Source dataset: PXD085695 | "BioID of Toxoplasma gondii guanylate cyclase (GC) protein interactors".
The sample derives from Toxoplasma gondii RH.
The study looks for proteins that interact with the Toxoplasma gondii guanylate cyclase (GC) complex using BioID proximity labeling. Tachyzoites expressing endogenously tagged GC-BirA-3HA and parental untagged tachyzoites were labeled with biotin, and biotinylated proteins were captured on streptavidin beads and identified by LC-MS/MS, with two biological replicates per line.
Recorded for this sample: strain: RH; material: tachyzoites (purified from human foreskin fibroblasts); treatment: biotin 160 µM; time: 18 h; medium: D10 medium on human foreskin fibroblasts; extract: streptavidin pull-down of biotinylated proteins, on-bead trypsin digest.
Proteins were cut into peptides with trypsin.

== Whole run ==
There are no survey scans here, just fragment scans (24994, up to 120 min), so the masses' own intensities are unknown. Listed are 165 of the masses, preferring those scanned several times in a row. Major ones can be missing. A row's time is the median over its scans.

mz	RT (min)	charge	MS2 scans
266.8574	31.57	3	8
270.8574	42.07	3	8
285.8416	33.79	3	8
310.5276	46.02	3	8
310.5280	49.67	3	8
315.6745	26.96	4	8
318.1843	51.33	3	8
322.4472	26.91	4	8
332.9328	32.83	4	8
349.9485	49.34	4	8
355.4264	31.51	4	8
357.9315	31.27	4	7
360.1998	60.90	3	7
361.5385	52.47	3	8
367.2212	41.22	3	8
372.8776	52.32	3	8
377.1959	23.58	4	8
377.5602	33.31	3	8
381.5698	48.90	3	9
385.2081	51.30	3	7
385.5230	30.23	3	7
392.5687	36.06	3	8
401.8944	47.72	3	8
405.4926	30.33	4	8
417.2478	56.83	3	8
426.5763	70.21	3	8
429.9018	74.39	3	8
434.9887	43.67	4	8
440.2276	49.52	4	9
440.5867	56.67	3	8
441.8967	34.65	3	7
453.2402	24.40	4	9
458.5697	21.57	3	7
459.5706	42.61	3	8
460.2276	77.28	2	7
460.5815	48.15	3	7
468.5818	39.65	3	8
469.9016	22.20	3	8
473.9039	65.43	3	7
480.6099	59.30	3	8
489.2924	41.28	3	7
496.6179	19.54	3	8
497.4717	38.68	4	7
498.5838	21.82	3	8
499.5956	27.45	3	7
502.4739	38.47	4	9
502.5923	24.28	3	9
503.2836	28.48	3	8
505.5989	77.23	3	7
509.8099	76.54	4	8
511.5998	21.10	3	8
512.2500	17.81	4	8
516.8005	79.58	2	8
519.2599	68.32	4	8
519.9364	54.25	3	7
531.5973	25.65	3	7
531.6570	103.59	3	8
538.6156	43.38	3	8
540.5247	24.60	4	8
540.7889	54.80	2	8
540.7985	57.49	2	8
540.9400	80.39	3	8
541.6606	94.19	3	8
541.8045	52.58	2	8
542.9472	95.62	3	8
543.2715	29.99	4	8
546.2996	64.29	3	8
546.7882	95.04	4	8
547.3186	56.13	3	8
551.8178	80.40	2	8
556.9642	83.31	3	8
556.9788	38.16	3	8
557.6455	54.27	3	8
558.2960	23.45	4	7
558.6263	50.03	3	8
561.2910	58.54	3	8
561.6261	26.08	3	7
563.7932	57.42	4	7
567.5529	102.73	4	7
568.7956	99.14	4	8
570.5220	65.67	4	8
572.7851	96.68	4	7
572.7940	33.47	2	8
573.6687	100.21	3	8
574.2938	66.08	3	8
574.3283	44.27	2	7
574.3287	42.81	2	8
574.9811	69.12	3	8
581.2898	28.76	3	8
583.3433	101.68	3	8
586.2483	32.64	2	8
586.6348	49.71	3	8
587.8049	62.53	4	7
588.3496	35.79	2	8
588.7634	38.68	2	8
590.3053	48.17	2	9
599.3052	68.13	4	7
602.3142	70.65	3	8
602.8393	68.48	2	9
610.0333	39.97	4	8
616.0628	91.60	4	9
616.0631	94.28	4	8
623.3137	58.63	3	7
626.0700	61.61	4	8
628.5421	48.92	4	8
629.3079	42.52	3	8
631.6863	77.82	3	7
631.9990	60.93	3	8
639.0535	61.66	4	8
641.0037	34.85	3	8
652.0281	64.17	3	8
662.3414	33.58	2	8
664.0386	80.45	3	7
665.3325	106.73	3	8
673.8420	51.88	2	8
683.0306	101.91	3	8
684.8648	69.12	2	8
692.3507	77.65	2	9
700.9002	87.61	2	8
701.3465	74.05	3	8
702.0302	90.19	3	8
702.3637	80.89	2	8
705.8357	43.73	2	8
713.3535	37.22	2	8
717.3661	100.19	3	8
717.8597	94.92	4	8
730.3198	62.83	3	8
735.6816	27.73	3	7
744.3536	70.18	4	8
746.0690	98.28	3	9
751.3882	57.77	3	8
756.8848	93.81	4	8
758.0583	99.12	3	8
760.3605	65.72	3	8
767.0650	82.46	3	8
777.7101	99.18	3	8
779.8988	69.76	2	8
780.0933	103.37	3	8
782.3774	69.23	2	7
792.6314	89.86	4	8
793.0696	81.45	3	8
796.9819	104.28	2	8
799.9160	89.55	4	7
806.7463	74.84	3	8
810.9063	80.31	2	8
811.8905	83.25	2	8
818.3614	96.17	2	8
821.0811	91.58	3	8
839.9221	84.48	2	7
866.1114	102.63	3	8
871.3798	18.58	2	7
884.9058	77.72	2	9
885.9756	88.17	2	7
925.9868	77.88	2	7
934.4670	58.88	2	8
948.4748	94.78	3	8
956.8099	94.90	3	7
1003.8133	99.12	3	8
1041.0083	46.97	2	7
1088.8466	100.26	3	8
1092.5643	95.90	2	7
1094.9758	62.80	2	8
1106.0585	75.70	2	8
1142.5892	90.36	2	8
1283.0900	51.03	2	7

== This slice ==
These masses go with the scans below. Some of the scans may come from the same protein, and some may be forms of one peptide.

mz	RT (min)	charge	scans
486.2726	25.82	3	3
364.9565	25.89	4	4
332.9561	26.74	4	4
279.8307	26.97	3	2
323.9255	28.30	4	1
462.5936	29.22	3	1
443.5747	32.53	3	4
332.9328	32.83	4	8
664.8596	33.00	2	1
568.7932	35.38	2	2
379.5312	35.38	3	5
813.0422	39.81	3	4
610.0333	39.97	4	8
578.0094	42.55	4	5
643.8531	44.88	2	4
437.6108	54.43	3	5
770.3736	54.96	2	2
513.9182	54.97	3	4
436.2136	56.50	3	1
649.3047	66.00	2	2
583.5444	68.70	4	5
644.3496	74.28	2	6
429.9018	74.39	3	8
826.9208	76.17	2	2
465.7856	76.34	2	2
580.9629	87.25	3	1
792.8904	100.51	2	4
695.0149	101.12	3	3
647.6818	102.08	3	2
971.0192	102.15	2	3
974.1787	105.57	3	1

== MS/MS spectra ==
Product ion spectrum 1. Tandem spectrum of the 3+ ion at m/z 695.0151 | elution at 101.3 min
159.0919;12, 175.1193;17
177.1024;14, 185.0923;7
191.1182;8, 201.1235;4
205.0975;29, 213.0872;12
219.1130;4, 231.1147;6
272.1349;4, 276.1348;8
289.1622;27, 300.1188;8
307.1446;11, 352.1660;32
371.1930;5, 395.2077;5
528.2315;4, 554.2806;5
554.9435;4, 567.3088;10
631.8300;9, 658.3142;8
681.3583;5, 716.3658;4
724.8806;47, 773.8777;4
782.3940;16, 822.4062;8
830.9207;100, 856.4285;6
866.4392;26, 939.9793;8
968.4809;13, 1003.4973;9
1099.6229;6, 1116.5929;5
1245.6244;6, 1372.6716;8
First choice: FGFAPDSVELFAERVENR [0.99]
Peak annotations:
* 175.1193 = y1+
* 177.1024 = a2+
* 185.0923 = int. PD-CO
* 191.1182 = int. FA-CO
* 205.0975 = b2+
* 213.0872 = int. PD
* 219.1130 = int. FA
* 272.1349 = y2-NH3+
* 276.1348 = int. GFA
* 289.1622 = y2+
* 300.1188 = int. PDS
* 352.1660 = b3+
* 528.2315 = int. PDSVE
* 567.3088 = y9++
* 631.8300 = y10++
* 681.3583 = y11++
* 716.3658 = y12-NH3++
* 724.8806 = y12++
* 773.8777 = y13-NH3++
* 782.3940 = y13++
* 822.4062 = y14-NH3++
* 830.9207 = y14++
* 856.4285 = y7-NH3+
* 866.4392 = y15++
* 939.9793 = y16++
* 968.4809 = y17++
* 1003.4973 = y8-NH3+
* 1116.5929 = y9-NH3+
* 1245.6244 = y10-NH3+

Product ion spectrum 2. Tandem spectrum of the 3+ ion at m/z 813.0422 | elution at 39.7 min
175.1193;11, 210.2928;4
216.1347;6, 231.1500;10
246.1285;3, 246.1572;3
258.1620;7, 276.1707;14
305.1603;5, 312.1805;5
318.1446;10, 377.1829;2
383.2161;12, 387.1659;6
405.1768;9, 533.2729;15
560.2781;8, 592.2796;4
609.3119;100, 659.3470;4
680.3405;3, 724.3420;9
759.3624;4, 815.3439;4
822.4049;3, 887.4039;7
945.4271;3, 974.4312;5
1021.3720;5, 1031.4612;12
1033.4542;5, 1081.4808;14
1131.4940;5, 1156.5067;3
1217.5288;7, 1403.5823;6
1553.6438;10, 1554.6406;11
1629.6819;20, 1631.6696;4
First choice: KFPGYSKPEGEGEGSYDPEAHR [0.99]
Peak annotations:
* 175.1193 = y1+
* 216.1347 = int. SK
* 258.1620 = b2-H2O+
* 276.1707 = b2+
* 305.1603 = y5++
* 312.1805 = y2+
* 318.1446 = int. PGY
* 383.2161 = y3+
* 405.1768 = int. PGYS
* 533.2729 = int. PGYSK
* 592.2796 = y5-NH3+
* 609.3119 = y5+
* 680.3405 = b6+
* 724.3420 = y6+
* 815.3439 = y15++
* 887.4039 = y7+
* 974.4312 = y8+
* 1031.4612 = y9+
* 1081.4808 = y20++
* 1217.5288 = y11+
* 1403.5823 = y13+
* 1629.6819 = y15+

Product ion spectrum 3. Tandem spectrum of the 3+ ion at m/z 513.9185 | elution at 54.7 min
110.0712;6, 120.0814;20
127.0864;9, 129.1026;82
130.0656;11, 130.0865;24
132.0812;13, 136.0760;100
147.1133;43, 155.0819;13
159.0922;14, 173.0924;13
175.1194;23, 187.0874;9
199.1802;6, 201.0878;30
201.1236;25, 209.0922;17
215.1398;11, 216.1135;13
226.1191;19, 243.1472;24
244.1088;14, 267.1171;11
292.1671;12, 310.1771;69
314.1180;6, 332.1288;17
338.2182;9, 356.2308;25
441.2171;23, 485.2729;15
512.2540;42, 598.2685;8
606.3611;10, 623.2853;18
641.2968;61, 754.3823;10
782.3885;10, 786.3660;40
First choice: NKIEADDIEAMYK [0.99]
Peak annotations:
* 129.1026 = y1-H2O+
* 130.0865 = y1-NH3+
* 136.0760 = Y immonium
* 147.1133 = y1+
* 173.0924 = int. EA-CO
* 201.0878 = int. EA
* 226.1191 = b2-NH3+
* 243.1472 = b2+
* 292.1671 = y2-H2O+
* 310.1771 = y2+
* 314.1180 = int. EAM-H2O
* 332.1288 = int. EAM
* 338.2182 = b3-H2O+
* 356.2308 = b3+
* 441.2171 = y3+
* 485.2729 = b4+
* 512.2540 = y4+
* 623.2853 = y5-H2O+
* 641.2968 = y5+
* 754.3823 = y6+
* 786.3660 = b7+

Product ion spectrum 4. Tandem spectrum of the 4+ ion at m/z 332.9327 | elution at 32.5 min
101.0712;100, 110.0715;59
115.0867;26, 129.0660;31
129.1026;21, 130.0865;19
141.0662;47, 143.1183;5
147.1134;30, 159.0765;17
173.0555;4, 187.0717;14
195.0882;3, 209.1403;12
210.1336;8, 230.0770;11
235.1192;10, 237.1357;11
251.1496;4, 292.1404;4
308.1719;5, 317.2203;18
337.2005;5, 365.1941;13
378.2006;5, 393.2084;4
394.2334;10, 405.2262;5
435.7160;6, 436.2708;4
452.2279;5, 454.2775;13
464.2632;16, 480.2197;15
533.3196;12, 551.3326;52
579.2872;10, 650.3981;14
First choice: GAADGGLHVPHGIK [0.99]
Peak annotations:
* 101.0712 = a2+
* 110.0715 = H immonium
* 129.0660 = b2+
* 129.1026 = y1-H2O+
* 130.0865 = y1-NH3+
* 147.1134 = y1+
* 159.0765 = int. AD-CO
* 173.0555 = int. DG
* 187.0717 = int. AD
* 195.0882 = int. HG
* 209.1403 = int. HV-CO
* 230.0770 = int. DGG
* 235.1192 = int. PH
* 237.1357 = int. HV
* 251.1496 = int. LH
* 292.1404 = int. PHG
* 308.1719 = int. GLH
* 317.2203 = y3+
* 365.1941 = int. GGLH
* 394.2334 = y7++
* 405.2262 = int. PHGI
* 436.2708 = y4-H2O+
* 454.2775 = y4+
* 551.3326 = y5+
* 650.3981 = y6+

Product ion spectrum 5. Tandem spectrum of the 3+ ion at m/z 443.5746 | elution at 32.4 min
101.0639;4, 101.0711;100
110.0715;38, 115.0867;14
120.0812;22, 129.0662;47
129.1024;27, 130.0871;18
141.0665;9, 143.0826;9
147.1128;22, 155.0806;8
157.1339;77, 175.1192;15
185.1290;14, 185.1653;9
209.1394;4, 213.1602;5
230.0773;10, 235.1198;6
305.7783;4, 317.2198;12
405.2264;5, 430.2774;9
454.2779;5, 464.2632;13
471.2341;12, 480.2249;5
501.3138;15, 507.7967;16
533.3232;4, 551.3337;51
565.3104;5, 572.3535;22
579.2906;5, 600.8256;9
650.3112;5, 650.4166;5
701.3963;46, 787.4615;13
The same neutral mass as scan 4, in a different charge state and at about the same time. The peaks in common include that scan's b2+, y1+, y3+, y4+ and y5+.
First choice: GAADGGLHVPHGIK [0.99]
Peak annotations:
* 101.0711 = a2+
* 110.0715 = H immonium
* 115.0867 = int. AA-CO
* 129.0662 = b2+
* 129.1024 = y1-H2O+
* 130.0871 = y1-NH3+
* 143.0826 = int. AA
* 147.1128 = y1+
* 230.0773 = int. DGG
* 235.1198 = int. PH
* 317.2198 = y3+
* 405.2264 = int. PHGI
* 454.2779 = y4+
* 507.7967 = y10++
* 551.3337 = y5+
* 565.3104 = y11++
* 600.8256 = y12++
* 787.4615 = y7+

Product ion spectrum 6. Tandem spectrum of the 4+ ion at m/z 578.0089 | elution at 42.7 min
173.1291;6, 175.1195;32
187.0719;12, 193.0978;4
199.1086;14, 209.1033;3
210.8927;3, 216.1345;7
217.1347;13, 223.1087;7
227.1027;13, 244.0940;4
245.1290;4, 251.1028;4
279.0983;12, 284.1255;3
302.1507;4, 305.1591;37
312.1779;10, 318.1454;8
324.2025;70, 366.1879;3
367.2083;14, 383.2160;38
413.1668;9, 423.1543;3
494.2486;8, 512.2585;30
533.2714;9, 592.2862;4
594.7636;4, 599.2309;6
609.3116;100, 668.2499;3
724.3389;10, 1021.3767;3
Compared with scan 2, the neutral mass is about 128.10 Da lighter. Recurring here: that scan's y1+, y2+, y3+, y5+, y5++ and y6+.
First choice: FPGYSKPEGEGEGSYDPEAHR [0.90]
Peak annotations:
* 175.1195 = y1+
* 187.0719 = int. EG
* 199.1086 = int. PE-CO
* 209.1033 = int. AH
* 216.1345 = int. SK
* 217.1347 = a2+
* 223.1087 = int. YS-CO
* 227.1027 = int. PE
* 244.0940 = int. GEG
* 245.1290 = b2+
* 251.1028 = int. YS
* 279.0983 = int. YD
* 284.1255 = int. PEG
* 302.1507 = b3+
* 305.1591 = y5++
* 312.1779 = y2+
* 318.1454 = int. PGY
* 366.1879 = y3-NH3+
* 383.2160 = y3+
* 413.1668 = int. PEGE
* 423.1543 = int. GSYD
* 494.2486 = y4-H2O+
* 512.2585 = y4+
* 533.2714 = int. PGYSK
* 592.2862 = y5-NH3+
* 599.2309 = int. PEGEGE
* 609.3116 = y5+
* 724.3389 = y6+

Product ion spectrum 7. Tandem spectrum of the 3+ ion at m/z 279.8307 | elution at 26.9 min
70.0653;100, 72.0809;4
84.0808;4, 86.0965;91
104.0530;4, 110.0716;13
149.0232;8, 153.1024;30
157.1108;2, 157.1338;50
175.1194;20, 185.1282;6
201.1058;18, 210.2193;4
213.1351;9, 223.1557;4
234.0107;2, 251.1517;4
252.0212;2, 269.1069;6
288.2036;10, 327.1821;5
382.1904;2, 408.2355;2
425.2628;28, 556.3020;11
First choice: ALPMHIR [0.99]
Peak annotations:
* 70.0653 = P immonium
* 86.0965 = L/I immonium
* 104.0530 = M immonium
* 110.0716 = H immonium
* 157.1338 = a2+
* 175.1194 = y1+
* 185.1282 = b2+
* 213.1351 = y3++
* 223.1557 = int. HI-CO
* 251.1517 = int. HI
* 269.1069 = int. MH
* 288.2036 = y2+
* 327.1821 = y5++
* 382.1904 = int. MHI
* 408.2355 = y3-NH3+
* 425.2628 = y3+
* 556.3020 = y4+

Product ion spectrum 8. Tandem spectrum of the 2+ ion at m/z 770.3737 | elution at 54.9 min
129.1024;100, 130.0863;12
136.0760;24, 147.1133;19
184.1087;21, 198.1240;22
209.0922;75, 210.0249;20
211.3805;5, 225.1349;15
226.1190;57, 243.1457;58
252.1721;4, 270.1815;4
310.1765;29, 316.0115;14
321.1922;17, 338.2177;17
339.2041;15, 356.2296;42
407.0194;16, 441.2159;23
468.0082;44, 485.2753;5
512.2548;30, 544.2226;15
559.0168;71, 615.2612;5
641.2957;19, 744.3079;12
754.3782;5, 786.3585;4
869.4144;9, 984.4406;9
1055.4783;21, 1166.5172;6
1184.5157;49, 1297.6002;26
The same neutral mass as scan 3, in a different charge state and at about the same time. The peaks in common include scan 3's b4+, b7+, y1+, y2+, y3+, y4+, y5+ and y6+.
First choice: NKIEADDIEAMYK [0.99]
Peak annotations:
* 129.1024 = y1-H2O+
* 130.0863 = y1-NH3+
* 136.0760 = Y immonium
* 147.1133 = y1+
* 225.1349 = b2-H2O+
* 226.1190 = b2-NH3+
* 243.1457 = b2+
* 310.1765 = y2+
* 338.2177 = b3-H2O+
* 339.2041 = b3-NH3+
* 356.2296 = b3+
* 441.2159 = y3+
* 485.2753 = b4+
* 512.2548 = y4+
* 641.2957 = y5+
* 754.3782 = y6+
* 786.3585 = b7+
* 869.4144 = y7+
* 984.4406 = y8+
* 1055.4783 = y9+
* 1166.5172 = y10-H2O+
* 1184.5157 = y10+
* 1297.6002 = y11+

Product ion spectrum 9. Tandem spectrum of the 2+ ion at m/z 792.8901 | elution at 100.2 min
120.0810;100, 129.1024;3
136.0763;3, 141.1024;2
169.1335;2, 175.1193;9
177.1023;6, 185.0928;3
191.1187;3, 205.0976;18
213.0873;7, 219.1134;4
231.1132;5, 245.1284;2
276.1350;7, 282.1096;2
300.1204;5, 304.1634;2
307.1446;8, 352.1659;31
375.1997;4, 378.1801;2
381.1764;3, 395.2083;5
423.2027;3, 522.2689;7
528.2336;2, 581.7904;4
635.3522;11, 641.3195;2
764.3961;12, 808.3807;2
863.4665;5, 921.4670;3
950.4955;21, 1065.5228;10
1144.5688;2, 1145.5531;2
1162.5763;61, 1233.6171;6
Compared with scan 1, this peptide measures about 498.26 Da lighter. Shared peaks include scan 1's b2+, b3+ and y1+. Moved by the same mass, divided by the ion's charge: scan 1's y14++ to 581.7904 (y10++ here).
First choice: FGFAPDSVELFAER [0.99]
Peak annotations:
* 120.0810 = F immonium
* 175.1193 = y1+
* 177.1023 = a2+
* 185.0928 = int. PD-CO
* 191.1187 = int. FA-CO
* 205.0976 = b2+
* 213.0873 = int. PD
* 219.1134 = int. FA
* 276.1350 = int. GFA
* 282.1096 = int. PDS-H2O
* 300.1204 = int. PDS
* 304.1634 = y2+
* 352.1659 = b3+
* 375.1997 = y3+
* 395.2083 = a4+
* 423.2027 = b4+
* 522.2689 = y4+
* 528.2336 = int. PDSVE
* 581.7904 = y10++
* 635.3522 = y5+
* 641.3195 = int. PDSVEL
* 764.3961 = y6+
* 863.4665 = y7+
* 950.4955 = y8+
* 1065.5228 = y9+
* 1144.5688 = y10-H2O+
* 1145.5531 = y10-NH3+
* 1162.5763 = y10+
* 1233.6171 = y11+

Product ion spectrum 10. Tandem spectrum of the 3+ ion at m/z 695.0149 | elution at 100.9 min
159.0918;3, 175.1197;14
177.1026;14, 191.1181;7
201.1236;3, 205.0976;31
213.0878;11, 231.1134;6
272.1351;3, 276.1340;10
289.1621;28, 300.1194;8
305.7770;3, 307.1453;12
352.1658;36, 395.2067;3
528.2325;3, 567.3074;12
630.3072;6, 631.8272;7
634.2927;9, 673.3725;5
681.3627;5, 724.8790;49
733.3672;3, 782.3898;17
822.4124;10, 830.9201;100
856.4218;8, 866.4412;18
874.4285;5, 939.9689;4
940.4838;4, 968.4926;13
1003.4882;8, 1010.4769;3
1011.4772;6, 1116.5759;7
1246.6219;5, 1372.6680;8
The same precursor as scan 1 and at about the same time. Shared peaks include that scan's y10++, y11++, y12++, y13++, y14++, y15++, y16++ and y17++.
First choice: FGFAPDSVELFAERVENR [0.99]
Peak annotations:
* 175.1197 = y1+
* 177.1026 = a2+
* 205.0976 = b2+
* 213.0878 = int. PD
* 272.1351 = y2-NH3+
* 276.1340 = int. GFA
* 289.1621 = y2+
* 300.1194 = int. PDS
* 352.1658 = b3+
* 528.2325 = int. PDSVE
* 567.3074 = y9++
* 631.8272 = y10++
* 673.3725 = y5+
* 681.3627 = y11++
* 724.8790 = y12++
* 782.3898 = y13++
* 822.4124 = y14-NH3++
* 830.9201 = y14++
* 856.4218 = y7-NH3+
* 866.4412 = y15++
* 939.9689 = y16++
* 968.4926 = y17++
* 1003.4882 = y8-NH3+
* 1116.5759 = y9-NH3+
Probably mixed in: THFLMPFPVNYVGEC[Carbamidomethyl]IR [z=3] - b5+ 630.3072, y6+ 733.3672, b7+ 874.4285, y8+ 1010.4769

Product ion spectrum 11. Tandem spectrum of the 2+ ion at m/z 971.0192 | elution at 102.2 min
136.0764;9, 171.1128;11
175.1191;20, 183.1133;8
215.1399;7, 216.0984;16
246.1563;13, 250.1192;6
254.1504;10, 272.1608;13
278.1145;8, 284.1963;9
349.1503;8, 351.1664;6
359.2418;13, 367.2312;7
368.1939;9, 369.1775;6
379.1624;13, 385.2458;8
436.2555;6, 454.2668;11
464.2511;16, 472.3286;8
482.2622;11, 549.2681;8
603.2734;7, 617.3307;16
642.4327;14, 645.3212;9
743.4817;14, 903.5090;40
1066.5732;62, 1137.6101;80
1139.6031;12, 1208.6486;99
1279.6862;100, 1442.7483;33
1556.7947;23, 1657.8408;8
First choice: IGLTNYAAAYC[Carbamidomethyl]TGLLLAR [0.99]
Peak annotations:
* 136.0764 = Y immonium
* 171.1128 = b2+
* 175.1191 = y1+
* 215.1399 = int. LT
* 216.0984 = int. TN
* 246.1563 = y2+
* 250.1192 = int. NY-CO
* 254.1504 = int. GLT-H2O
* 272.1608 = int. GLT
* 278.1145 = int. NY
* 284.1963 = b3+
* 349.1503 = int. NYA
* 359.2418 = y3+
* 367.2312 = b4-H2O+
* 379.1624 = int. TNY
* 385.2458 = b4+
* 472.3286 = y4+
* 482.2622 = b5-NH3+
* 642.4327 = y6+
* 645.3212 = b6-NH3+
* 743.4817 = y7+
* 903.5090 = y8+
* 1066.5732 = y9+
* 1137.6101 = y10+
* 1208.6486 = y11+
* 1279.6862 = y12+
* 1442.7483 = y13+
* 1556.7947 = y14+
* 1657.8408 = y15+

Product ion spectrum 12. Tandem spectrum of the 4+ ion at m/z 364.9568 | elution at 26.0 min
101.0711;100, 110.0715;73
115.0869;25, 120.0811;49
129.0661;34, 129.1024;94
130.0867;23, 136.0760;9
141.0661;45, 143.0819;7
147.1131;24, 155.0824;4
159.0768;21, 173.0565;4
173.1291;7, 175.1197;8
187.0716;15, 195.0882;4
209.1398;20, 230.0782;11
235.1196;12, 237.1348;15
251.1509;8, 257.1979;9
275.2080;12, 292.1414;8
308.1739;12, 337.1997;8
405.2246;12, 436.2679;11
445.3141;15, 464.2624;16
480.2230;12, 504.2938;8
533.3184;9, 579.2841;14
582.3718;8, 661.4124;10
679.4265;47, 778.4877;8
Compared with scan 5, the neutral mass is about 128.10 Da heavier. The peaks in common include scan 5's b2+ and y1+. Shifted by that mass: that scan's y3+ to 445.3141 (y4+ here), y4+ to 582.3718 (y5+ here), y5+ to 679.4265 (y6+ here).
First choice: GAADGGLHVPHGIKK [0.99]
Peak annotations:
* 101.0711 = a2+
* 110.0715 = H immonium
* 115.0869 = int. AA-CO
* 129.0661 = b2+
* 129.1024 = y1-H2O+
* 130.0867 = y1-NH3+
* 143.0819 = int. AA
* 147.1131 = y1+
* 159.0768 = int. AD-CO
* 173.0565 = int. DG
* 187.0716 = int. AD
* 195.0882 = int. HG
* 209.1398 = int. HV-CO
* 230.0782 = int. DGG
* 235.1196 = int. PH
* 237.1348 = int. HV
* 251.1509 = int. LH
* 257.1979 = y2-H2O+
* 275.2080 = y2+
* 292.1414 = int. PHG
* 308.1739 = int. GLH
* 405.2246 = int. PHGI
* 436.2679 = int. HGIK
* 445.3141 = y4+
* 533.3184 = int. PHGIK
* 582.3718 = y5+
* 679.4265 = y6+
* 778.4877 = y7+

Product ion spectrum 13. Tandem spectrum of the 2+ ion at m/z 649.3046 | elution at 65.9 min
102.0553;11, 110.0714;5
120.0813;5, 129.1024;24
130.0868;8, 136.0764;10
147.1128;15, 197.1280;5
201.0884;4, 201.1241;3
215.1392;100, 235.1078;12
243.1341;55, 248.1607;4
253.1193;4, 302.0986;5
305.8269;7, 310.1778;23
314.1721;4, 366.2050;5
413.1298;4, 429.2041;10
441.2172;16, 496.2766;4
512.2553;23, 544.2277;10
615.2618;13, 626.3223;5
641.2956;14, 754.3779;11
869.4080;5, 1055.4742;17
Against scan 8, this peptide measures about 242.14 Da lighter. Shared peaks include that scan's y1+, y2+, y3+, y4+, y5+, y6+, y7+ and y9+. Shifted by that mass: scan 8's b4+ to 243.1341 (b2+ here), b7+ to 544.2277 (b5+ here).
First choice: IEADDIEAMYK [0.99]
Peak annotations:
* 102.0553 = E immonium
* 129.1024 = y1-H2O+
* 130.0868 = y1-NH3+
* 136.0764 = Y immonium
* 147.1128 = y1+
* 201.0884 = int. EA
* 215.1392 = a2+
* 243.1341 = b2+
* 302.0986 = int. ADD
* 310.1778 = y2+
* 314.1721 = b3+
* 429.2041 = b4+
* 441.2172 = y3+
* 512.2553 = y4+
* 544.2277 = b5+
* 641.2956 = y5+
* 754.3779 = y6+
* 869.4080 = y7+
* 1055.4742 = y9+

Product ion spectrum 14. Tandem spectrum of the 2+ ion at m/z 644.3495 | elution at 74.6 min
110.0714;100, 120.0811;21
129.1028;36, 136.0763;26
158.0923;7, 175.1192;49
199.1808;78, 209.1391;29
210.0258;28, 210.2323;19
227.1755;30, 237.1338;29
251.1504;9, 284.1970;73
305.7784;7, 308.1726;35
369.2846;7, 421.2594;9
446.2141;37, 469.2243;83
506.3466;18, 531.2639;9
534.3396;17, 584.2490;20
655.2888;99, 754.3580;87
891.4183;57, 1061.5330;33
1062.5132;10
First choice: ILGLHVADYMR [0.99]
Peak annotations:
* 110.0714 = H immonium
* 136.0763 = Y immonium
* 158.0923 = y1-NH3+
* 175.1192 = y1+
* 199.1808 = a2+
* 209.1391 = int. HV-CO
* 227.1755 = b2+
* 237.1338 = int. HV
* 251.1504 = int. LH
* 284.1970 = b3+
* 308.1726 = int. GLH
* 421.2594 = int. LGLH
* 446.2141 = y7++
* 469.2243 = y3+
* 506.3466 = a5+
* 531.2639 = y9++
* 534.3396 = b5+
* 584.2490 = y4+
* 655.2888 = y5+
* 754.3580 = y6+
* 891.4183 = y7+
* 1061.5330 = y9+

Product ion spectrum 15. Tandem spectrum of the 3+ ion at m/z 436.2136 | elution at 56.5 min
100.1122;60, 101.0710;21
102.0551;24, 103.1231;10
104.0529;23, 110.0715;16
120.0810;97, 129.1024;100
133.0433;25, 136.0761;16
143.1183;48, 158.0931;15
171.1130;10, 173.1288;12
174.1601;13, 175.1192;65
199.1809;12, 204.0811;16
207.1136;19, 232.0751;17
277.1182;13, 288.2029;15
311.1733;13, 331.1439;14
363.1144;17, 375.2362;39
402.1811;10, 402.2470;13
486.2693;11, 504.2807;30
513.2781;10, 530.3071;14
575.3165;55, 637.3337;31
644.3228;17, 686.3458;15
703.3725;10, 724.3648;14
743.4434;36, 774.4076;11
First choice: GLC[Carbamidomethyl]AMAQAESLR [0.99]
Peak annotations:
* 101.0710 = Q immonium
* 102.0551 = E immonium
* 104.0529 = M immonium
* 133.0433 = C(cam) immonium
* 143.1183 = a2+
* 158.0931 = y1-NH3+
* 171.1130 = b2+
* 175.1192 = y1+
* 288.2029 = y2+
* 331.1439 = b3+
* 363.1144 = int. C[Carbamidomethyl]AM
* 375.2362 = y3+
* 402.1811 = b4+
* 486.2693 = y4-H2O+
* 504.2807 = y4+
* 575.3165 = y5+
* 686.3458 = y6-NH3+
* 703.3725 = y6+
* 774.4076 = y7+

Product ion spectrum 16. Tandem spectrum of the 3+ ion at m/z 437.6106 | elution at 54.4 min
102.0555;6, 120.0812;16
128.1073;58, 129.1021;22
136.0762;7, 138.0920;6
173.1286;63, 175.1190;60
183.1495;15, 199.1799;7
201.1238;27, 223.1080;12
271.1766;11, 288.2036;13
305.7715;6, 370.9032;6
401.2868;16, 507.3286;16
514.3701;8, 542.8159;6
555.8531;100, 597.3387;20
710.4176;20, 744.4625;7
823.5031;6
First choice: VTPIRTEIIIR [0.99]
Peak annotations:
* 102.0555 = E immonium
* 173.1286 = a2+
* 175.1190 = y1+
* 201.1238 = b2+
* 271.1766 = y2-NH3+
* 288.2036 = y2+
* 370.9032 = y9+++
* 401.2868 = y3+
* 507.3286 = y8++
* 514.3701 = y4+
* 555.8531 = y9++
* 597.3387 = int. PIRTE
* 710.4176 = int. PIRTEI
* 744.4625 = y6+

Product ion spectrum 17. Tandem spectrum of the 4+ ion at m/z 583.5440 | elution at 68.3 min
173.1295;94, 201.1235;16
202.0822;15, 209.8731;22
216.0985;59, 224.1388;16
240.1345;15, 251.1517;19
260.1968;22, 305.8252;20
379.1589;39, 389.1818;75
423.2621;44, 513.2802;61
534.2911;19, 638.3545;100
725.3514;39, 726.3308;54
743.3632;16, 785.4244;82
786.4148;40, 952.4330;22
First choice: QLKEEDPEKYSAQFSQYIK [0.90]
Peak annotations:
* 216.0985 = int. SQ
* 224.1388 = b2-H2O+
* 260.1968 = y2+
* 423.2621 = y3+
* 534.2911 = y4-NH3+
* 638.3545 = y5+
* 725.3514 = b6-H2O+
* 726.3308 = b6-NH3+
* 743.3632 = b6+
* 785.4244 = y6+
* 952.4330 = b8-NH3+

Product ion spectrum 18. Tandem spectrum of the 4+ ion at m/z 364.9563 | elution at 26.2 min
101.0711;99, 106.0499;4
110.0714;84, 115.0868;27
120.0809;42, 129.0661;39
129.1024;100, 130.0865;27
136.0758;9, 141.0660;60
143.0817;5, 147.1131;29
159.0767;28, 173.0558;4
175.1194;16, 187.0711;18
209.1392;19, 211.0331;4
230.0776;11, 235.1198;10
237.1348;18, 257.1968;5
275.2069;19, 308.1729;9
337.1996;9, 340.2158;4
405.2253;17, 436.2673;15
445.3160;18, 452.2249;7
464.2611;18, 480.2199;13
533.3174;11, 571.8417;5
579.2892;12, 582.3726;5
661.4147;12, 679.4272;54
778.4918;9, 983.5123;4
Same precursor as scan 12 and at about the same time. Recurring here: that scan's b2+, y1+, y2+, y4+, y5+, y6+ and y7+.
First choice: GAADGGLHVPHGIKK [0.99]
Peak annotations:
* 101.0711 = a2+
* 110.0714 = H immonium
* 115.0868 = int. AA-CO
* 129.0661 = b2+
* 129.1024 = y1-H2O+
* 130.0865 = y1-NH3+
* 143.0817 = int. AA
* 147.1131 = y1+
* 159.0767 = int. AD-CO
* 173.0558 = int. DG
* 187.0711 = int. AD
* 209.1392 = int. HV-CO
* 230.0776 = int. DGG
* 235.1198 = int. PH
* 237.1348 = int. HV
* 257.1968 = y2-H2O+
* 275.2069 = y2+
* 308.1729 = int. GLH
* 340.2158 = y6++
* 405.2253 = int. PHGI
* 436.2673 = int. HGIK
* 445.3160 = y4+
* 533.3174 = int. PHGIK
* 571.8417 = y11++
* 582.3726 = y5+
* 679.4272 = y6+
* 778.4918 = y7+

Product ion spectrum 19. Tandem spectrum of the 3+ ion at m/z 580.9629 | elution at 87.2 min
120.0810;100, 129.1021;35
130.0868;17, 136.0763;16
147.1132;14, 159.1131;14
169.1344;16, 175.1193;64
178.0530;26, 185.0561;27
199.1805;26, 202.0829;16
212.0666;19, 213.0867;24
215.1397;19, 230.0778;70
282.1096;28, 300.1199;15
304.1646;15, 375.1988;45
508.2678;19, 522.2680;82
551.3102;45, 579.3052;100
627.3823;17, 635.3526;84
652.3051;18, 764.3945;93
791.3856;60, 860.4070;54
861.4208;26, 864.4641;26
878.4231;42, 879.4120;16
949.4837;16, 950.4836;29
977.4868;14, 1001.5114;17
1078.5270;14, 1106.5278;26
Compared with scan 9, the neutral mass is about 156.10 Da heavier. Shared peaks include scan 9's y1+, y2+, y3+, y4+, y5+ and y6+. Shifted by that mass: that scan's b3+ to 508.2678 (b4+ here), b4+ to 579.3052 (b5+ here).
First choice: RFGFAPDSVELFAER [0.99]
Peak annotations:
* 120.0810 = F immonium
* 175.1193 = y1+
* 213.0867 = int. PD
* 282.1096 = int. PDS-H2O
* 300.1199 = int. PDS
* 304.1646 = y2+
* 375.1988 = y3+
* 508.2678 = b4+
* 522.2680 = y4+
* 551.3102 = a5+
* 579.3052 = b5+
* 635.3526 = y5+
* 764.3945 = y6+
* 791.3856 = b7+
* 860.4070 = b8-H2O+
* 878.4231 = b8+
* 977.4868 = b9+
* 1078.5270 = a10+
* 1106.5278 = b10+

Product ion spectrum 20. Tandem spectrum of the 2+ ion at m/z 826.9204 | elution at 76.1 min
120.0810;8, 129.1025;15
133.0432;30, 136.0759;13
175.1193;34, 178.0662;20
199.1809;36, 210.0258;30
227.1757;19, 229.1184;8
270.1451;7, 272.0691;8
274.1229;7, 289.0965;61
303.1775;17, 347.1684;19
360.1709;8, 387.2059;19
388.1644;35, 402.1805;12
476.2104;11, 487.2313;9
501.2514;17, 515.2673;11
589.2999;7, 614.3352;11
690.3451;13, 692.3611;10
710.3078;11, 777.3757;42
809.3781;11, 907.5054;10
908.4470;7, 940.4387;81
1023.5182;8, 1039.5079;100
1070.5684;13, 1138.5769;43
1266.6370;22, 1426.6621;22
First choice: IIC[Carbamidomethyl]QVVYSTIEGDR [0.99]
Peak annotations:
* 133.0432 = C(cam) immonium
* 136.0759 = Y immonium
* 175.1193 = y1+
* 199.1809 = a2+
* 227.1757 = b2+
* 274.1229 = int. IC[Carbamidomethyl]
* 289.0965 = int. C[Carbamidomethyl]Q
* 347.1684 = y3+
* 387.2059 = b3+
* 388.1644 = int. C[Carbamidomethyl]QV
* 402.1805 = int. IC[Carbamidomethyl]Q
* 476.2104 = y4+
* 487.2313 = int. C[Carbamidomethyl]QVV
* 501.2514 = int. IC[Carbamidomethyl]QV
* 515.2673 = b4+
* 589.2999 = y5+
* 614.3352 = b5+
* 690.3451 = y6+
* 777.3757 = y7+
* 940.4387 = y8+
* 1039.5079 = y9+
* 1138.5769 = y10+
* 1266.6370 = y11+
* 1426.6621 = y12+

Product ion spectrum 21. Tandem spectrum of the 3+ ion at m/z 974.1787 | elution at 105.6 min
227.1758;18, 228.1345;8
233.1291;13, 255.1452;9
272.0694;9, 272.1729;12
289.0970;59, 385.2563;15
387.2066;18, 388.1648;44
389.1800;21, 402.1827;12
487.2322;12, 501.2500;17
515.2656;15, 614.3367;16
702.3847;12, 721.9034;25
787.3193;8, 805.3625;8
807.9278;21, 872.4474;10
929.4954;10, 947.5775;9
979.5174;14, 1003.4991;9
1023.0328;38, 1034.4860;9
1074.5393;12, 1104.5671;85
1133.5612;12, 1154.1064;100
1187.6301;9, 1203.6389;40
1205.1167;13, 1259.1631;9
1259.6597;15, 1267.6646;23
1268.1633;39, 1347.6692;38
Compared with scan 20, this peptide measures about 1267.69 Da heavier. The peaks in common include scan 20's b2+, b3+, b4+ and b5+.
First choice: IIC[Carbamidomethyl]QVVYSTIEGDRVLATAESTELPR [0.99]
Peak annotations:
* 227.1758 = b2+
* 228.1345 = int. QV
* 255.1452 = y2-NH3+
* 272.1729 = y2+
* 289.0970 = int. C[Carbamidomethyl]Q
* 385.2563 = y3+
* 387.2066 = b3+
* 388.1648 = int. C[Carbamidomethyl]QV
* 402.1827 = int. IC[Carbamidomethyl]Q
* 487.2322 = int. C[Carbamidomethyl]QVV
* 501.2500 = int. IC[Carbamidomethyl]QV
* 515.2656 = b4+
* 614.3367 = b5+
* 702.3847 = y6+
* 721.9034 = y13++
* 807.9278 = y15++
* 872.4474 = y16++
* 979.5174 = y18++
* 1003.4991 = y9+
* 1023.0328 = y19++
* 1074.5393 = y10+
* 1104.5671 = y20++
* 1154.1064 = y21++
* 1187.6301 = y11+
* 1203.6389 = y22++
* 1259.1631 = y23-NH3++
* 1259.6597 = y23-NH3++ 13C
* 1267.6646 = y23++
* 1268.1633 = y23++ 13C
* 1347.6692 = y24++

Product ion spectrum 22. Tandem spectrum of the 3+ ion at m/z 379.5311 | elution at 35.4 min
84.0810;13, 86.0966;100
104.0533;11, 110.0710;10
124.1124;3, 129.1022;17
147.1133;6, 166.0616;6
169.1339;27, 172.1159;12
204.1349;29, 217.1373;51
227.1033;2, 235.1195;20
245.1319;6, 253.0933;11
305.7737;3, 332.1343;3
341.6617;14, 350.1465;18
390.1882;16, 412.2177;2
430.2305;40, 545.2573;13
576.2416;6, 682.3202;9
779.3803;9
First choice: IMLPHDPEGK [0.99]
Peak annotations:
* 84.0810 = K-NH3 immonium
* 86.0966 = L/I immonium
* 104.0533 = M immonium
* 110.0710 = H immonium
* 129.1022 = y1-H2O+
* 147.1133 = y1+
* 204.1349 = y2+
* 217.1373 = a2+
* 227.1033 = int. PE
* 235.1195 = int. PH
* 245.1319 = b2+
* 253.0933 = int. HD
* 341.6617 = y6++
* 350.1465 = int. PHD
* 390.1882 = y7++
* 412.2177 = y4-H2O+
* 430.2305 = y4+
* 545.2573 = y5+
* 576.2416 = int. PHDPE
* 682.3202 = y6+

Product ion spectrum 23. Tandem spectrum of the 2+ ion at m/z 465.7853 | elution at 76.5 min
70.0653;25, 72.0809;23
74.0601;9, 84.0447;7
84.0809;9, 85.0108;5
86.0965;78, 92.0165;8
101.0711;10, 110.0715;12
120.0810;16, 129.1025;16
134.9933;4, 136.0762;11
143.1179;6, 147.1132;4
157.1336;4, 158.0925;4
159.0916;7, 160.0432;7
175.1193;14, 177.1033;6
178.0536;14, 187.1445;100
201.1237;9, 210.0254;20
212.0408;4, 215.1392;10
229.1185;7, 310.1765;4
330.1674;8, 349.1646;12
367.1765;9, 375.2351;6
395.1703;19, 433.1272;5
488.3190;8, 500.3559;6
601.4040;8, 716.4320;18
First choice: TIDLLSIR [0.99]
Peak annotations:
* 74.0601 = a1+
* 86.0965 = L/I immonium
* 158.0925 = y1-NH3+
* 175.1193 = y1+
* 187.1445 = a2+
* 201.1237 = int. LS
* 215.1392 = b2+
* 229.1185 = int. ID
* 330.1674 = b3+
* 375.2351 = y3+
* 488.3190 = y4+
* 601.4040 = y5+
* 716.4320 = y6+

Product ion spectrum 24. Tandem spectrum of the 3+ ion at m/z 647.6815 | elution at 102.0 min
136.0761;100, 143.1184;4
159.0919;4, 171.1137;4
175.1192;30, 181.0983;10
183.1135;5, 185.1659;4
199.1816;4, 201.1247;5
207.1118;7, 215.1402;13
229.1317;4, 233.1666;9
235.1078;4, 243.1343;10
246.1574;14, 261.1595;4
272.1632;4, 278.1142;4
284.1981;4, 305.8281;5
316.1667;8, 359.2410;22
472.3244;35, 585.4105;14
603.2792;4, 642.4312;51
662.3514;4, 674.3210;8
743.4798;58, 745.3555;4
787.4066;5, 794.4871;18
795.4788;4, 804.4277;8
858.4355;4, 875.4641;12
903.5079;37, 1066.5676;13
Same neutral mass as scan 11, in a different charge state and at about the same time. Recurring here: scan 11's y1+, y2+, y3+, y4+, y6+, y7+, y8+ and y9+.
First choice: IGLTNYAAAYC[Carbamidomethyl]TGLLLAR [0.99]
Peak annotations:
* 136.0761 = Y immonium
* 143.1184 = a2+
* 171.1137 = b2+
* 175.1192 = y1+
* 207.1118 = int. YA-CO
* 215.1402 = int. LT
* 229.1317 = y2-NH3+
* 235.1078 = int. YA
* 246.1574 = y2+
* 272.1632 = int. GLT
* 278.1142 = int. NY
* 284.1981 = b3+
* 359.2410 = y3+
* 472.3244 = y4+
* 585.4105 = y5+
* 642.4312 = y6+
* 662.3514 = b6+
* 743.4798 = y7+
* 787.4066 = b8-NH3+
* 804.4277 = b8+
* 858.4355 = b9-NH3+
* 875.4641 = b9+
* 903.5079 = y8+
* 1066.5676 = y9+

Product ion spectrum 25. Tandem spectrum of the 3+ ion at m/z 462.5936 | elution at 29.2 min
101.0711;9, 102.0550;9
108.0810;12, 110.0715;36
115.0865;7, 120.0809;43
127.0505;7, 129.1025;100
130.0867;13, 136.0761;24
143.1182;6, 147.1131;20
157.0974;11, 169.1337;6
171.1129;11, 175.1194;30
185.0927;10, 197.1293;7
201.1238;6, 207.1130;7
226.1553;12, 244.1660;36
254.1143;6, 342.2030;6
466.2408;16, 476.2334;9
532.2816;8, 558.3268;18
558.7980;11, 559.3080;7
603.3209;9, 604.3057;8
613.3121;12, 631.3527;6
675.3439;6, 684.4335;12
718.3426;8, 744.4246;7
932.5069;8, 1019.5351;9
First choice: LGVPSSTSVGEKPK [0.99]
Peak annotations:
* 102.0550 = E immonium
* 129.1025 = y1-H2O+
* 130.0867 = y1-NH3+
* 143.1182 = a2+
* 147.1131 = y1+
* 171.1129 = b2+
* 226.1553 = y2-H2O+
* 244.1660 = y2+
* 558.3268 = y5+
* 558.7980 = y11++
* 744.4246 = y7+
* 932.5069 = y9+
* 1019.5351 = y10+

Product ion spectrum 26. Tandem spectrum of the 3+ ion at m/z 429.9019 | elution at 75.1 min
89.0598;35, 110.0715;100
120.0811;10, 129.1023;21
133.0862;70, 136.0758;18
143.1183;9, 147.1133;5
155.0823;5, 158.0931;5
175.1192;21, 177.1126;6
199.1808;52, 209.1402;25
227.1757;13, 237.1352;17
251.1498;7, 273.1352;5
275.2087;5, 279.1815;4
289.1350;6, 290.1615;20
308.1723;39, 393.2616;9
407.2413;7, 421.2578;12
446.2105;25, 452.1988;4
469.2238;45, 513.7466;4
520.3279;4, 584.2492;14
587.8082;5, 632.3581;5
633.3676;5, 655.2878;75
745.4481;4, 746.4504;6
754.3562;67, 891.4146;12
Same neutral mass as scan 14, at another charge. The peaks in common include that scan's b2+, y1+, y3+, y4+, y5+, y6+, y7+ and y7++.
First choice: ILGLHVADYMR [0.99]
Peak annotations:
* 110.0715 = H immonium
* 136.0758 = Y immonium
* 158.0931 = y1-NH3+
* 175.1192 = y1+
* 199.1808 = a2+
* 209.1402 = int. HV-CO
* 227.1757 = b2+
* 237.1352 = int. HV
* 251.1498 = int. LH
* 289.1350 = y2-NH3+
* 308.1723 = int. GLH
* 407.2413 = int. GLHV
* 421.2578 = int. LGLH
* 446.2105 = y7++
* 452.1988 = y3-NH3+
* 469.2238 = y3+
* 584.2492 = y4+
* 587.8082 = y10++
* 655.2878 = y5+
* 754.3562 = y6+
* 891.4146 = y7+

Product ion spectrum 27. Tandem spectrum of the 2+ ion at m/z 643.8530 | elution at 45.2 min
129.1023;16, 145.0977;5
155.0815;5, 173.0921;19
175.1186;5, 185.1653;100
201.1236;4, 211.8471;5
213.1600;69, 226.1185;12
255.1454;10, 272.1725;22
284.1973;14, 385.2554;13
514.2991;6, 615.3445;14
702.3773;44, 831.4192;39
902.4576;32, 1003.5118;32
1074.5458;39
Against scan 21, this peptide measures about 1633.82 Da lighter. Recurring here: that scan's y2+, y3+, y6+, y9+ and y10+.
First choice: VLATAESTELPR [0.99]
Peak annotations:
* 145.0977 = int. AT-CO
* 155.0815 = int. AT-H2O
* 173.0921 = int. AT
* 175.1186 = y1+
* 185.1653 = a2+
* 213.1600 = b2+
* 255.1454 = y2-NH3+
* 272.1725 = y2+
* 284.1973 = b3+
* 385.2554 = y3+
* 514.2991 = y4+
* 615.3445 = y5+
* 702.3773 = y6+
* 831.4192 = y7+
* 902.4576 = b9+
* 1003.5118 = y9+
* 1074.5458 = y10+

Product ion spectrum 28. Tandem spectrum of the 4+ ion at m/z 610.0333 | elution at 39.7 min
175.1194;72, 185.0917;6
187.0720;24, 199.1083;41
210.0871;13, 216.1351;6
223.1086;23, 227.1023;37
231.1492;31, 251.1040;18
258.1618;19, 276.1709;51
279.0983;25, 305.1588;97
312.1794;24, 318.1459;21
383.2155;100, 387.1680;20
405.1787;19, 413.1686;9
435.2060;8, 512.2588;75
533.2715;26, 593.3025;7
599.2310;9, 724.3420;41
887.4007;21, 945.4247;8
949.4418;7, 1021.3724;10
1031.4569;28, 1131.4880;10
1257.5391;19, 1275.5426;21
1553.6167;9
The same neutral mass as scan 2, at another charge and at about the same time. Recurring here: scan 2's b2+, y1+, y2+, y3+, y5++, y6+, y7+ and y9+.
First choice: KFPGYSKPEGEGEGSYDPEAHR [0.90]
Peak annotations:
* 175.1194 = y1+
* 187.0720 = int. EG
* 199.1083 = int. PE-CO
* 216.1351 = int. SK
* 223.1086 = int. YS-CO
* 227.1023 = int. PE
* 251.1040 = int. YS
* 258.1618 = b2-H2O+
* 276.1709 = b2+
* 279.0983 = int. YD
* 305.1588 = y5++
* 312.1794 = y2+
* 318.1459 = int. PGY
* 383.2155 = y3+
* 405.1787 = int. PGYS
* 413.1686 = int. PEGE
* 512.2588 = y4+
* 533.2715 = int. PGYSK
* 599.2310 = int. PEGEGE
* 724.3420 = y6+
* 887.4007 = y7+
* 1031.4569 = y9+

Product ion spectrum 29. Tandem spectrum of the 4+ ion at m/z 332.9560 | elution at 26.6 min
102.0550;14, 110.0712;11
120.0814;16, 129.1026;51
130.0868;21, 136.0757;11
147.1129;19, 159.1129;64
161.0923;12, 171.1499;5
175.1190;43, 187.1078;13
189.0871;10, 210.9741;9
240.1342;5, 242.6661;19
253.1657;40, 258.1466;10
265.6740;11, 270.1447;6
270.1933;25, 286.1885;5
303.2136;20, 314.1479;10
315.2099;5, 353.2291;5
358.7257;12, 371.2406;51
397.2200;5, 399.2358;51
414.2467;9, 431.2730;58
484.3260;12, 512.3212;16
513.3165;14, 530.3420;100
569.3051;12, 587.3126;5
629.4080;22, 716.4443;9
First choice: IRELTSVVQKR [0.99]
Peak annotations:
* 102.0550 = E immonium
* 159.1129 = int. SV-CO
* 161.0923 = int. TS-CO
* 175.1190 = y1+
* 187.1078 = int. SV
* 189.0871 = int. TS
* 253.1657 = b2-NH3+
* 265.6740 = y4++
* 270.1933 = b2+
* 286.1885 = y2-NH3+
* 303.2136 = y2+
* 315.2099 = y5++
* 358.7257 = y6++
* 371.2406 = a3+
* 399.2358 = b3+
* 414.2467 = y3-NH3+
* 431.2730 = y3+
* 484.3260 = a4+
* 512.3212 = b4+
* 513.3165 = y4-NH3+
* 530.3420 = y4+
* 629.4080 = y5+
* 716.4443 = y6+

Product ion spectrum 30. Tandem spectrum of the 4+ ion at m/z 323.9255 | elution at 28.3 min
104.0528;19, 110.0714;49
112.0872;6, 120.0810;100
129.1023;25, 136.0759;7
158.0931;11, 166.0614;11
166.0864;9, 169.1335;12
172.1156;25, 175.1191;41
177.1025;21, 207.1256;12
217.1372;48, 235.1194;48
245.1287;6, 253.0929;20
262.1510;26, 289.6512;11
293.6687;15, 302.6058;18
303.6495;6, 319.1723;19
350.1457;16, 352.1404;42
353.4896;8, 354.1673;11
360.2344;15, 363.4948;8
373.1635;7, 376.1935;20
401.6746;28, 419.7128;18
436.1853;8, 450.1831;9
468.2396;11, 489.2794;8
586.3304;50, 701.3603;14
Relative to scan 22, the neutral mass is about 156.10 Da heavier. Shared peaks include that scan's b2+. Moved by the same mass, divided by the ion's charge: scan 22's y2+ to 360.2344 (y3+ here), y4+ to 586.3304 (y5+ here), y5+ to 701.3603 (y6+ here), y6++ to 419.7128 (y7++ here), y7++ to 468.2396 (y8++ here).
First choice: IMLPHDPEGKR [0.99]
Peak annotations:
* 104.0528 = M immonium
* 110.0714 = H immonium
* 112.0872 = R-NH3 immonium
* 158.0931 = y1-NH3+
* 175.1191 = y1+
* 217.1372 = a2+
* 245.1287 = b2+
* 293.6687 = y5++
* 350.1457 = int. PHD
* 360.2344 = y3+
* 419.7128 = y7++
* 468.2396 = y8++
* 489.2794 = y4+
* 586.3304 = y5+
* 701.3603 = y6+

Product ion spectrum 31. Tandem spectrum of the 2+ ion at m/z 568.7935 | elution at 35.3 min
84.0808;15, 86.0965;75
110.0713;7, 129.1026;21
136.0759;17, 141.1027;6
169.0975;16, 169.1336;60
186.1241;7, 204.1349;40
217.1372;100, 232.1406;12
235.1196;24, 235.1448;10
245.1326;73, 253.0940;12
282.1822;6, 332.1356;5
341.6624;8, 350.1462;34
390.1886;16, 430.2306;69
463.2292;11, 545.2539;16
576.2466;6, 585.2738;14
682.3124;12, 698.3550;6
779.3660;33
The same neutral mass as scan 22, in a different charge state and at about the same time. Shared peaks include that scan's b2+, y2+, y4+, y5+, y6+, y6++ and y7++.
First choice: IMLPHDPEGK [0.99]
Peak annotations:
* 84.0808 = K-NH3 immonium
* 86.0965 = L/I immonium
* 110.0713 = H immonium
* 129.1026 = y1-H2O+
* 186.1241 = y2-H2O+
* 204.1349 = y2+
* 217.1372 = a2+
* 235.1196 = int. PH
* 245.1326 = b2+
* 253.0940 = int. HD
* 341.6624 = y6++
* 350.1462 = int. PHD
* 390.1886 = y7++
* 430.2306 = y4+
* 463.2292 = int. LPHD
* 545.2539 = y5+
* 576.2466 = int. PHDPE
* 682.3124 = y6+
* 779.3660 = y7+

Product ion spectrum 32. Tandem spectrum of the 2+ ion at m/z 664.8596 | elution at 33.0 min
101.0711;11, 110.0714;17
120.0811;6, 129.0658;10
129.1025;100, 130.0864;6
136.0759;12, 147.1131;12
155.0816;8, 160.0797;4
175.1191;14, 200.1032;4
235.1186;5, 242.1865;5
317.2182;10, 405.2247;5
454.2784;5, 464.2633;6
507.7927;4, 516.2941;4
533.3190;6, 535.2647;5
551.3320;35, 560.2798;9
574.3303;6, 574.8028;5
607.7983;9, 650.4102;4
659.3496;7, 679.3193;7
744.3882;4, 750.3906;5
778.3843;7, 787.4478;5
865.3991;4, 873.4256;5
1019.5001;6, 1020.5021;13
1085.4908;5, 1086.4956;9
The same neutral mass as scan 5, in a different charge state. The peaks in common include scan 5's b2+, y1+, y3+, y4+, y5+, y7+ and y10++.
First choice: GAADGGLHVPHGIK [0.99]
Peak annotations:
* 101.0711 = a2+
* 110.0714 = H immonium
* 129.0658 = b2+
* 129.1025 = y1-H2O+
* 130.0864 = y1-NH3+
* 147.1131 = y1+
* 200.1032 = b3+
* 242.1865 = y2-H2O+
* 317.2182 = y3+
* 405.2247 = int. PHGI
* 454.2784 = y4+
* 507.7927 = y10++
* 535.2647 = b12++
* 551.3320 = y5+
* 679.3193 = b8+
* 750.3906 = a9+
* 778.3843 = b9+
* 787.4478 = y7+

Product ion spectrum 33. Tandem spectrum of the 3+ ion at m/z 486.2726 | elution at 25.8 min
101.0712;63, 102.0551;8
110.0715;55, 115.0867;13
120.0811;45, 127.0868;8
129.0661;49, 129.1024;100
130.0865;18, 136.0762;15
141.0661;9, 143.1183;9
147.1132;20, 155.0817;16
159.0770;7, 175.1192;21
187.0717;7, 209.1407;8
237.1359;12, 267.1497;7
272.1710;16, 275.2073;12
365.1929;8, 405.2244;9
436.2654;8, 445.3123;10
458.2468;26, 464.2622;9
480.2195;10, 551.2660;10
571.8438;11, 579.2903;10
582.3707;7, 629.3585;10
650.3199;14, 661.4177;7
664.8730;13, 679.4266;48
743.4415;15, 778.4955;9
Same neutral mass as scan 18, in a different charge state and at about the same time. Recurring here: that scan's b2+, y1+, y2+, y4+, y5+, y6+, y7+ and y11++.
First choice: GAADGGLHVPHGIKK [0.99]
Peak annotations:
* 101.0712 = a2+
* 110.0715 = H immonium
* 129.0661 = b2+
* 129.1024 = y1-H2O+
* 130.0865 = y1-NH3+
* 147.1132 = y1+
* 159.0770 = int. AD-CO
* 187.0717 = int. AD
* 209.1407 = int. HV-CO
* 237.1359 = int. HV
* 275.2073 = y2+
* 365.1929 = int. GGLH
* 405.2244 = int. PHGI
* 436.2654 = int. HGIK
* 445.3123 = y4+
* 571.8438 = y11++
* 582.3707 = y5+
* 629.3585 = y12++
* 664.8730 = y13++
* 679.4266 = y6+
* 778.4955 = y7+

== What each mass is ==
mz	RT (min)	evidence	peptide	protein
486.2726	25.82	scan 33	GAADGGLHVPHGIKK	Ribosomal protein L5, putative (B9PV52)
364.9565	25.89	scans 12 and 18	GAADGGLHVPHGIKK	Ribosomal protein L5, putative (B9PV52)
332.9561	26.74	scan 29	IRELTSVVQKR	40S ribosomal protein S3 (A0A125YYN8)
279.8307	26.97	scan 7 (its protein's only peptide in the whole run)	ALPMHIR	LGB of Bos taurus, a contaminant (rests on one peptide)
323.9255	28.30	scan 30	IMLPHDPEGKR	40S ribosomal protein S3 (A0A125YYN8)
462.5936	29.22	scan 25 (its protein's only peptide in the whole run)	LGVPSSTSVGEKPK	Polynucleotide kinase 3 phosphatase (A0A125YUC0) (rests on one peptide)
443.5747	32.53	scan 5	GAADGGLHVPHGIK	Ribosomal protein L5, putative (B9PV52)
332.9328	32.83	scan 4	GAADGGLHVPHGIK	Ribosomal protein L5, putative (B9PV52)
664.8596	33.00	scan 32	GAADGGLHVPHGIK	Ribosomal protein L5, putative (B9PV52)
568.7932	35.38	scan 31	IMLPHDPEGK	40S ribosomal protein S3 (A0A125YYN8)
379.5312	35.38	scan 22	IMLPHDPEGK	40S ribosomal protein S3 (A0A125YYN8)
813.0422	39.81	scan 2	KFPGYSKPEGEGEGSYDPEAHR	Ribosomal protein L5, putative (B9PV52)
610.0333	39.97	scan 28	KFPGYSKPEGEGEGSYDPEAHR	Ribosomal protein L5, putative (B9PV52)
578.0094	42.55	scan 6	FPGYSKPEGEGEGSYDPEAHR	Ribosomal protein L5, putative (B9PV52)
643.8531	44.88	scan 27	VLATAESTELPR	Ribosomal protein L5, putative (B9PV52)
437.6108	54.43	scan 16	VTPIRTEIIIR	40S ribosomal protein S3 (A0A125YYN8)
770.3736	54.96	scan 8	NKIEADDIEAMYK	Ribosomal protein L5, putative (B9PV52)
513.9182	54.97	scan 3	NKIEADDIEAMYK	Ribosomal protein L5, putative (B9PV52)
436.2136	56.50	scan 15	GLC[Carbamidomethyl]AMAQAESLR	40S ribosomal protein S3 (A0A125YYN8)
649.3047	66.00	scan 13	IEADDIEAMYK	Ribosomal protein L5, putative (B9PV52)
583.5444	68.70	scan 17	QLKEEDPEKYSAQFSQYIK	Ribosomal protein L5, putative (B9PV52)
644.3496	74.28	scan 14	ILGLHVADYMR	Ribosomal protein L5, putative (B9PV52)
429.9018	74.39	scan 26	ILGLHVADYMR	Ribosomal protein L5, putative (B9PV52)
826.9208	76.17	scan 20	IIC[Carbamidomethyl]QVVYSTIEGDR	Ribosomal protein L5, putative (B9PV52)
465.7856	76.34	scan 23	TIDLLSIR	Lipase maturation factor 2 (B9QHF5)
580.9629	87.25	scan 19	RFGFAPDSVELFAER	40S ribosomal protein S3 (A0A125YYN8)
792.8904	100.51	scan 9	FGFAPDSVELFAER	40S ribosomal protein S3 (A0A125YYN8)
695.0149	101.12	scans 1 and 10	FGFAPDSVELFAERVENR	40S ribosomal protein S3 (A0A125YYN8)
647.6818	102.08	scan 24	IGLTNYAAAYC[Carbamidomethyl]TGLLLAR	Ribosomal protein L5, putative (B9PV52)
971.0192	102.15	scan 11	IGLTNYAAAYC[Carbamidomethyl]TGLLLAR	Ribosomal protein L5, putative (B9PV52)
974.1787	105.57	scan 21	IIC[Carbamidomethyl]QVVYSTIEGDRVLATAESTELPR	Ribosomal protein L5, putative (B9PV52)

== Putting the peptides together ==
- Scans 1, 9, 10, 15, 16, 19, 22, 29, 30 and 31: 8 peptides of 40S ribosomal protein S3 (TGVEG_232300, A0A125YYN8). These scans cover residues 63-73, 88-128 and 210-220 of its 255 residues.
- Scans 2, 3, 4, 5, 6, 8, 11, 12, 13, 14, 17, 18, 20, 21, 24, 26, 27, 28, 32 and 33: 12 peptides of Ribosomal protein L5, putative (BN1205_011140, B9PV52). These scans cover residues 60-85, 90-107, 164-199 and 202-244 of its 310 residues.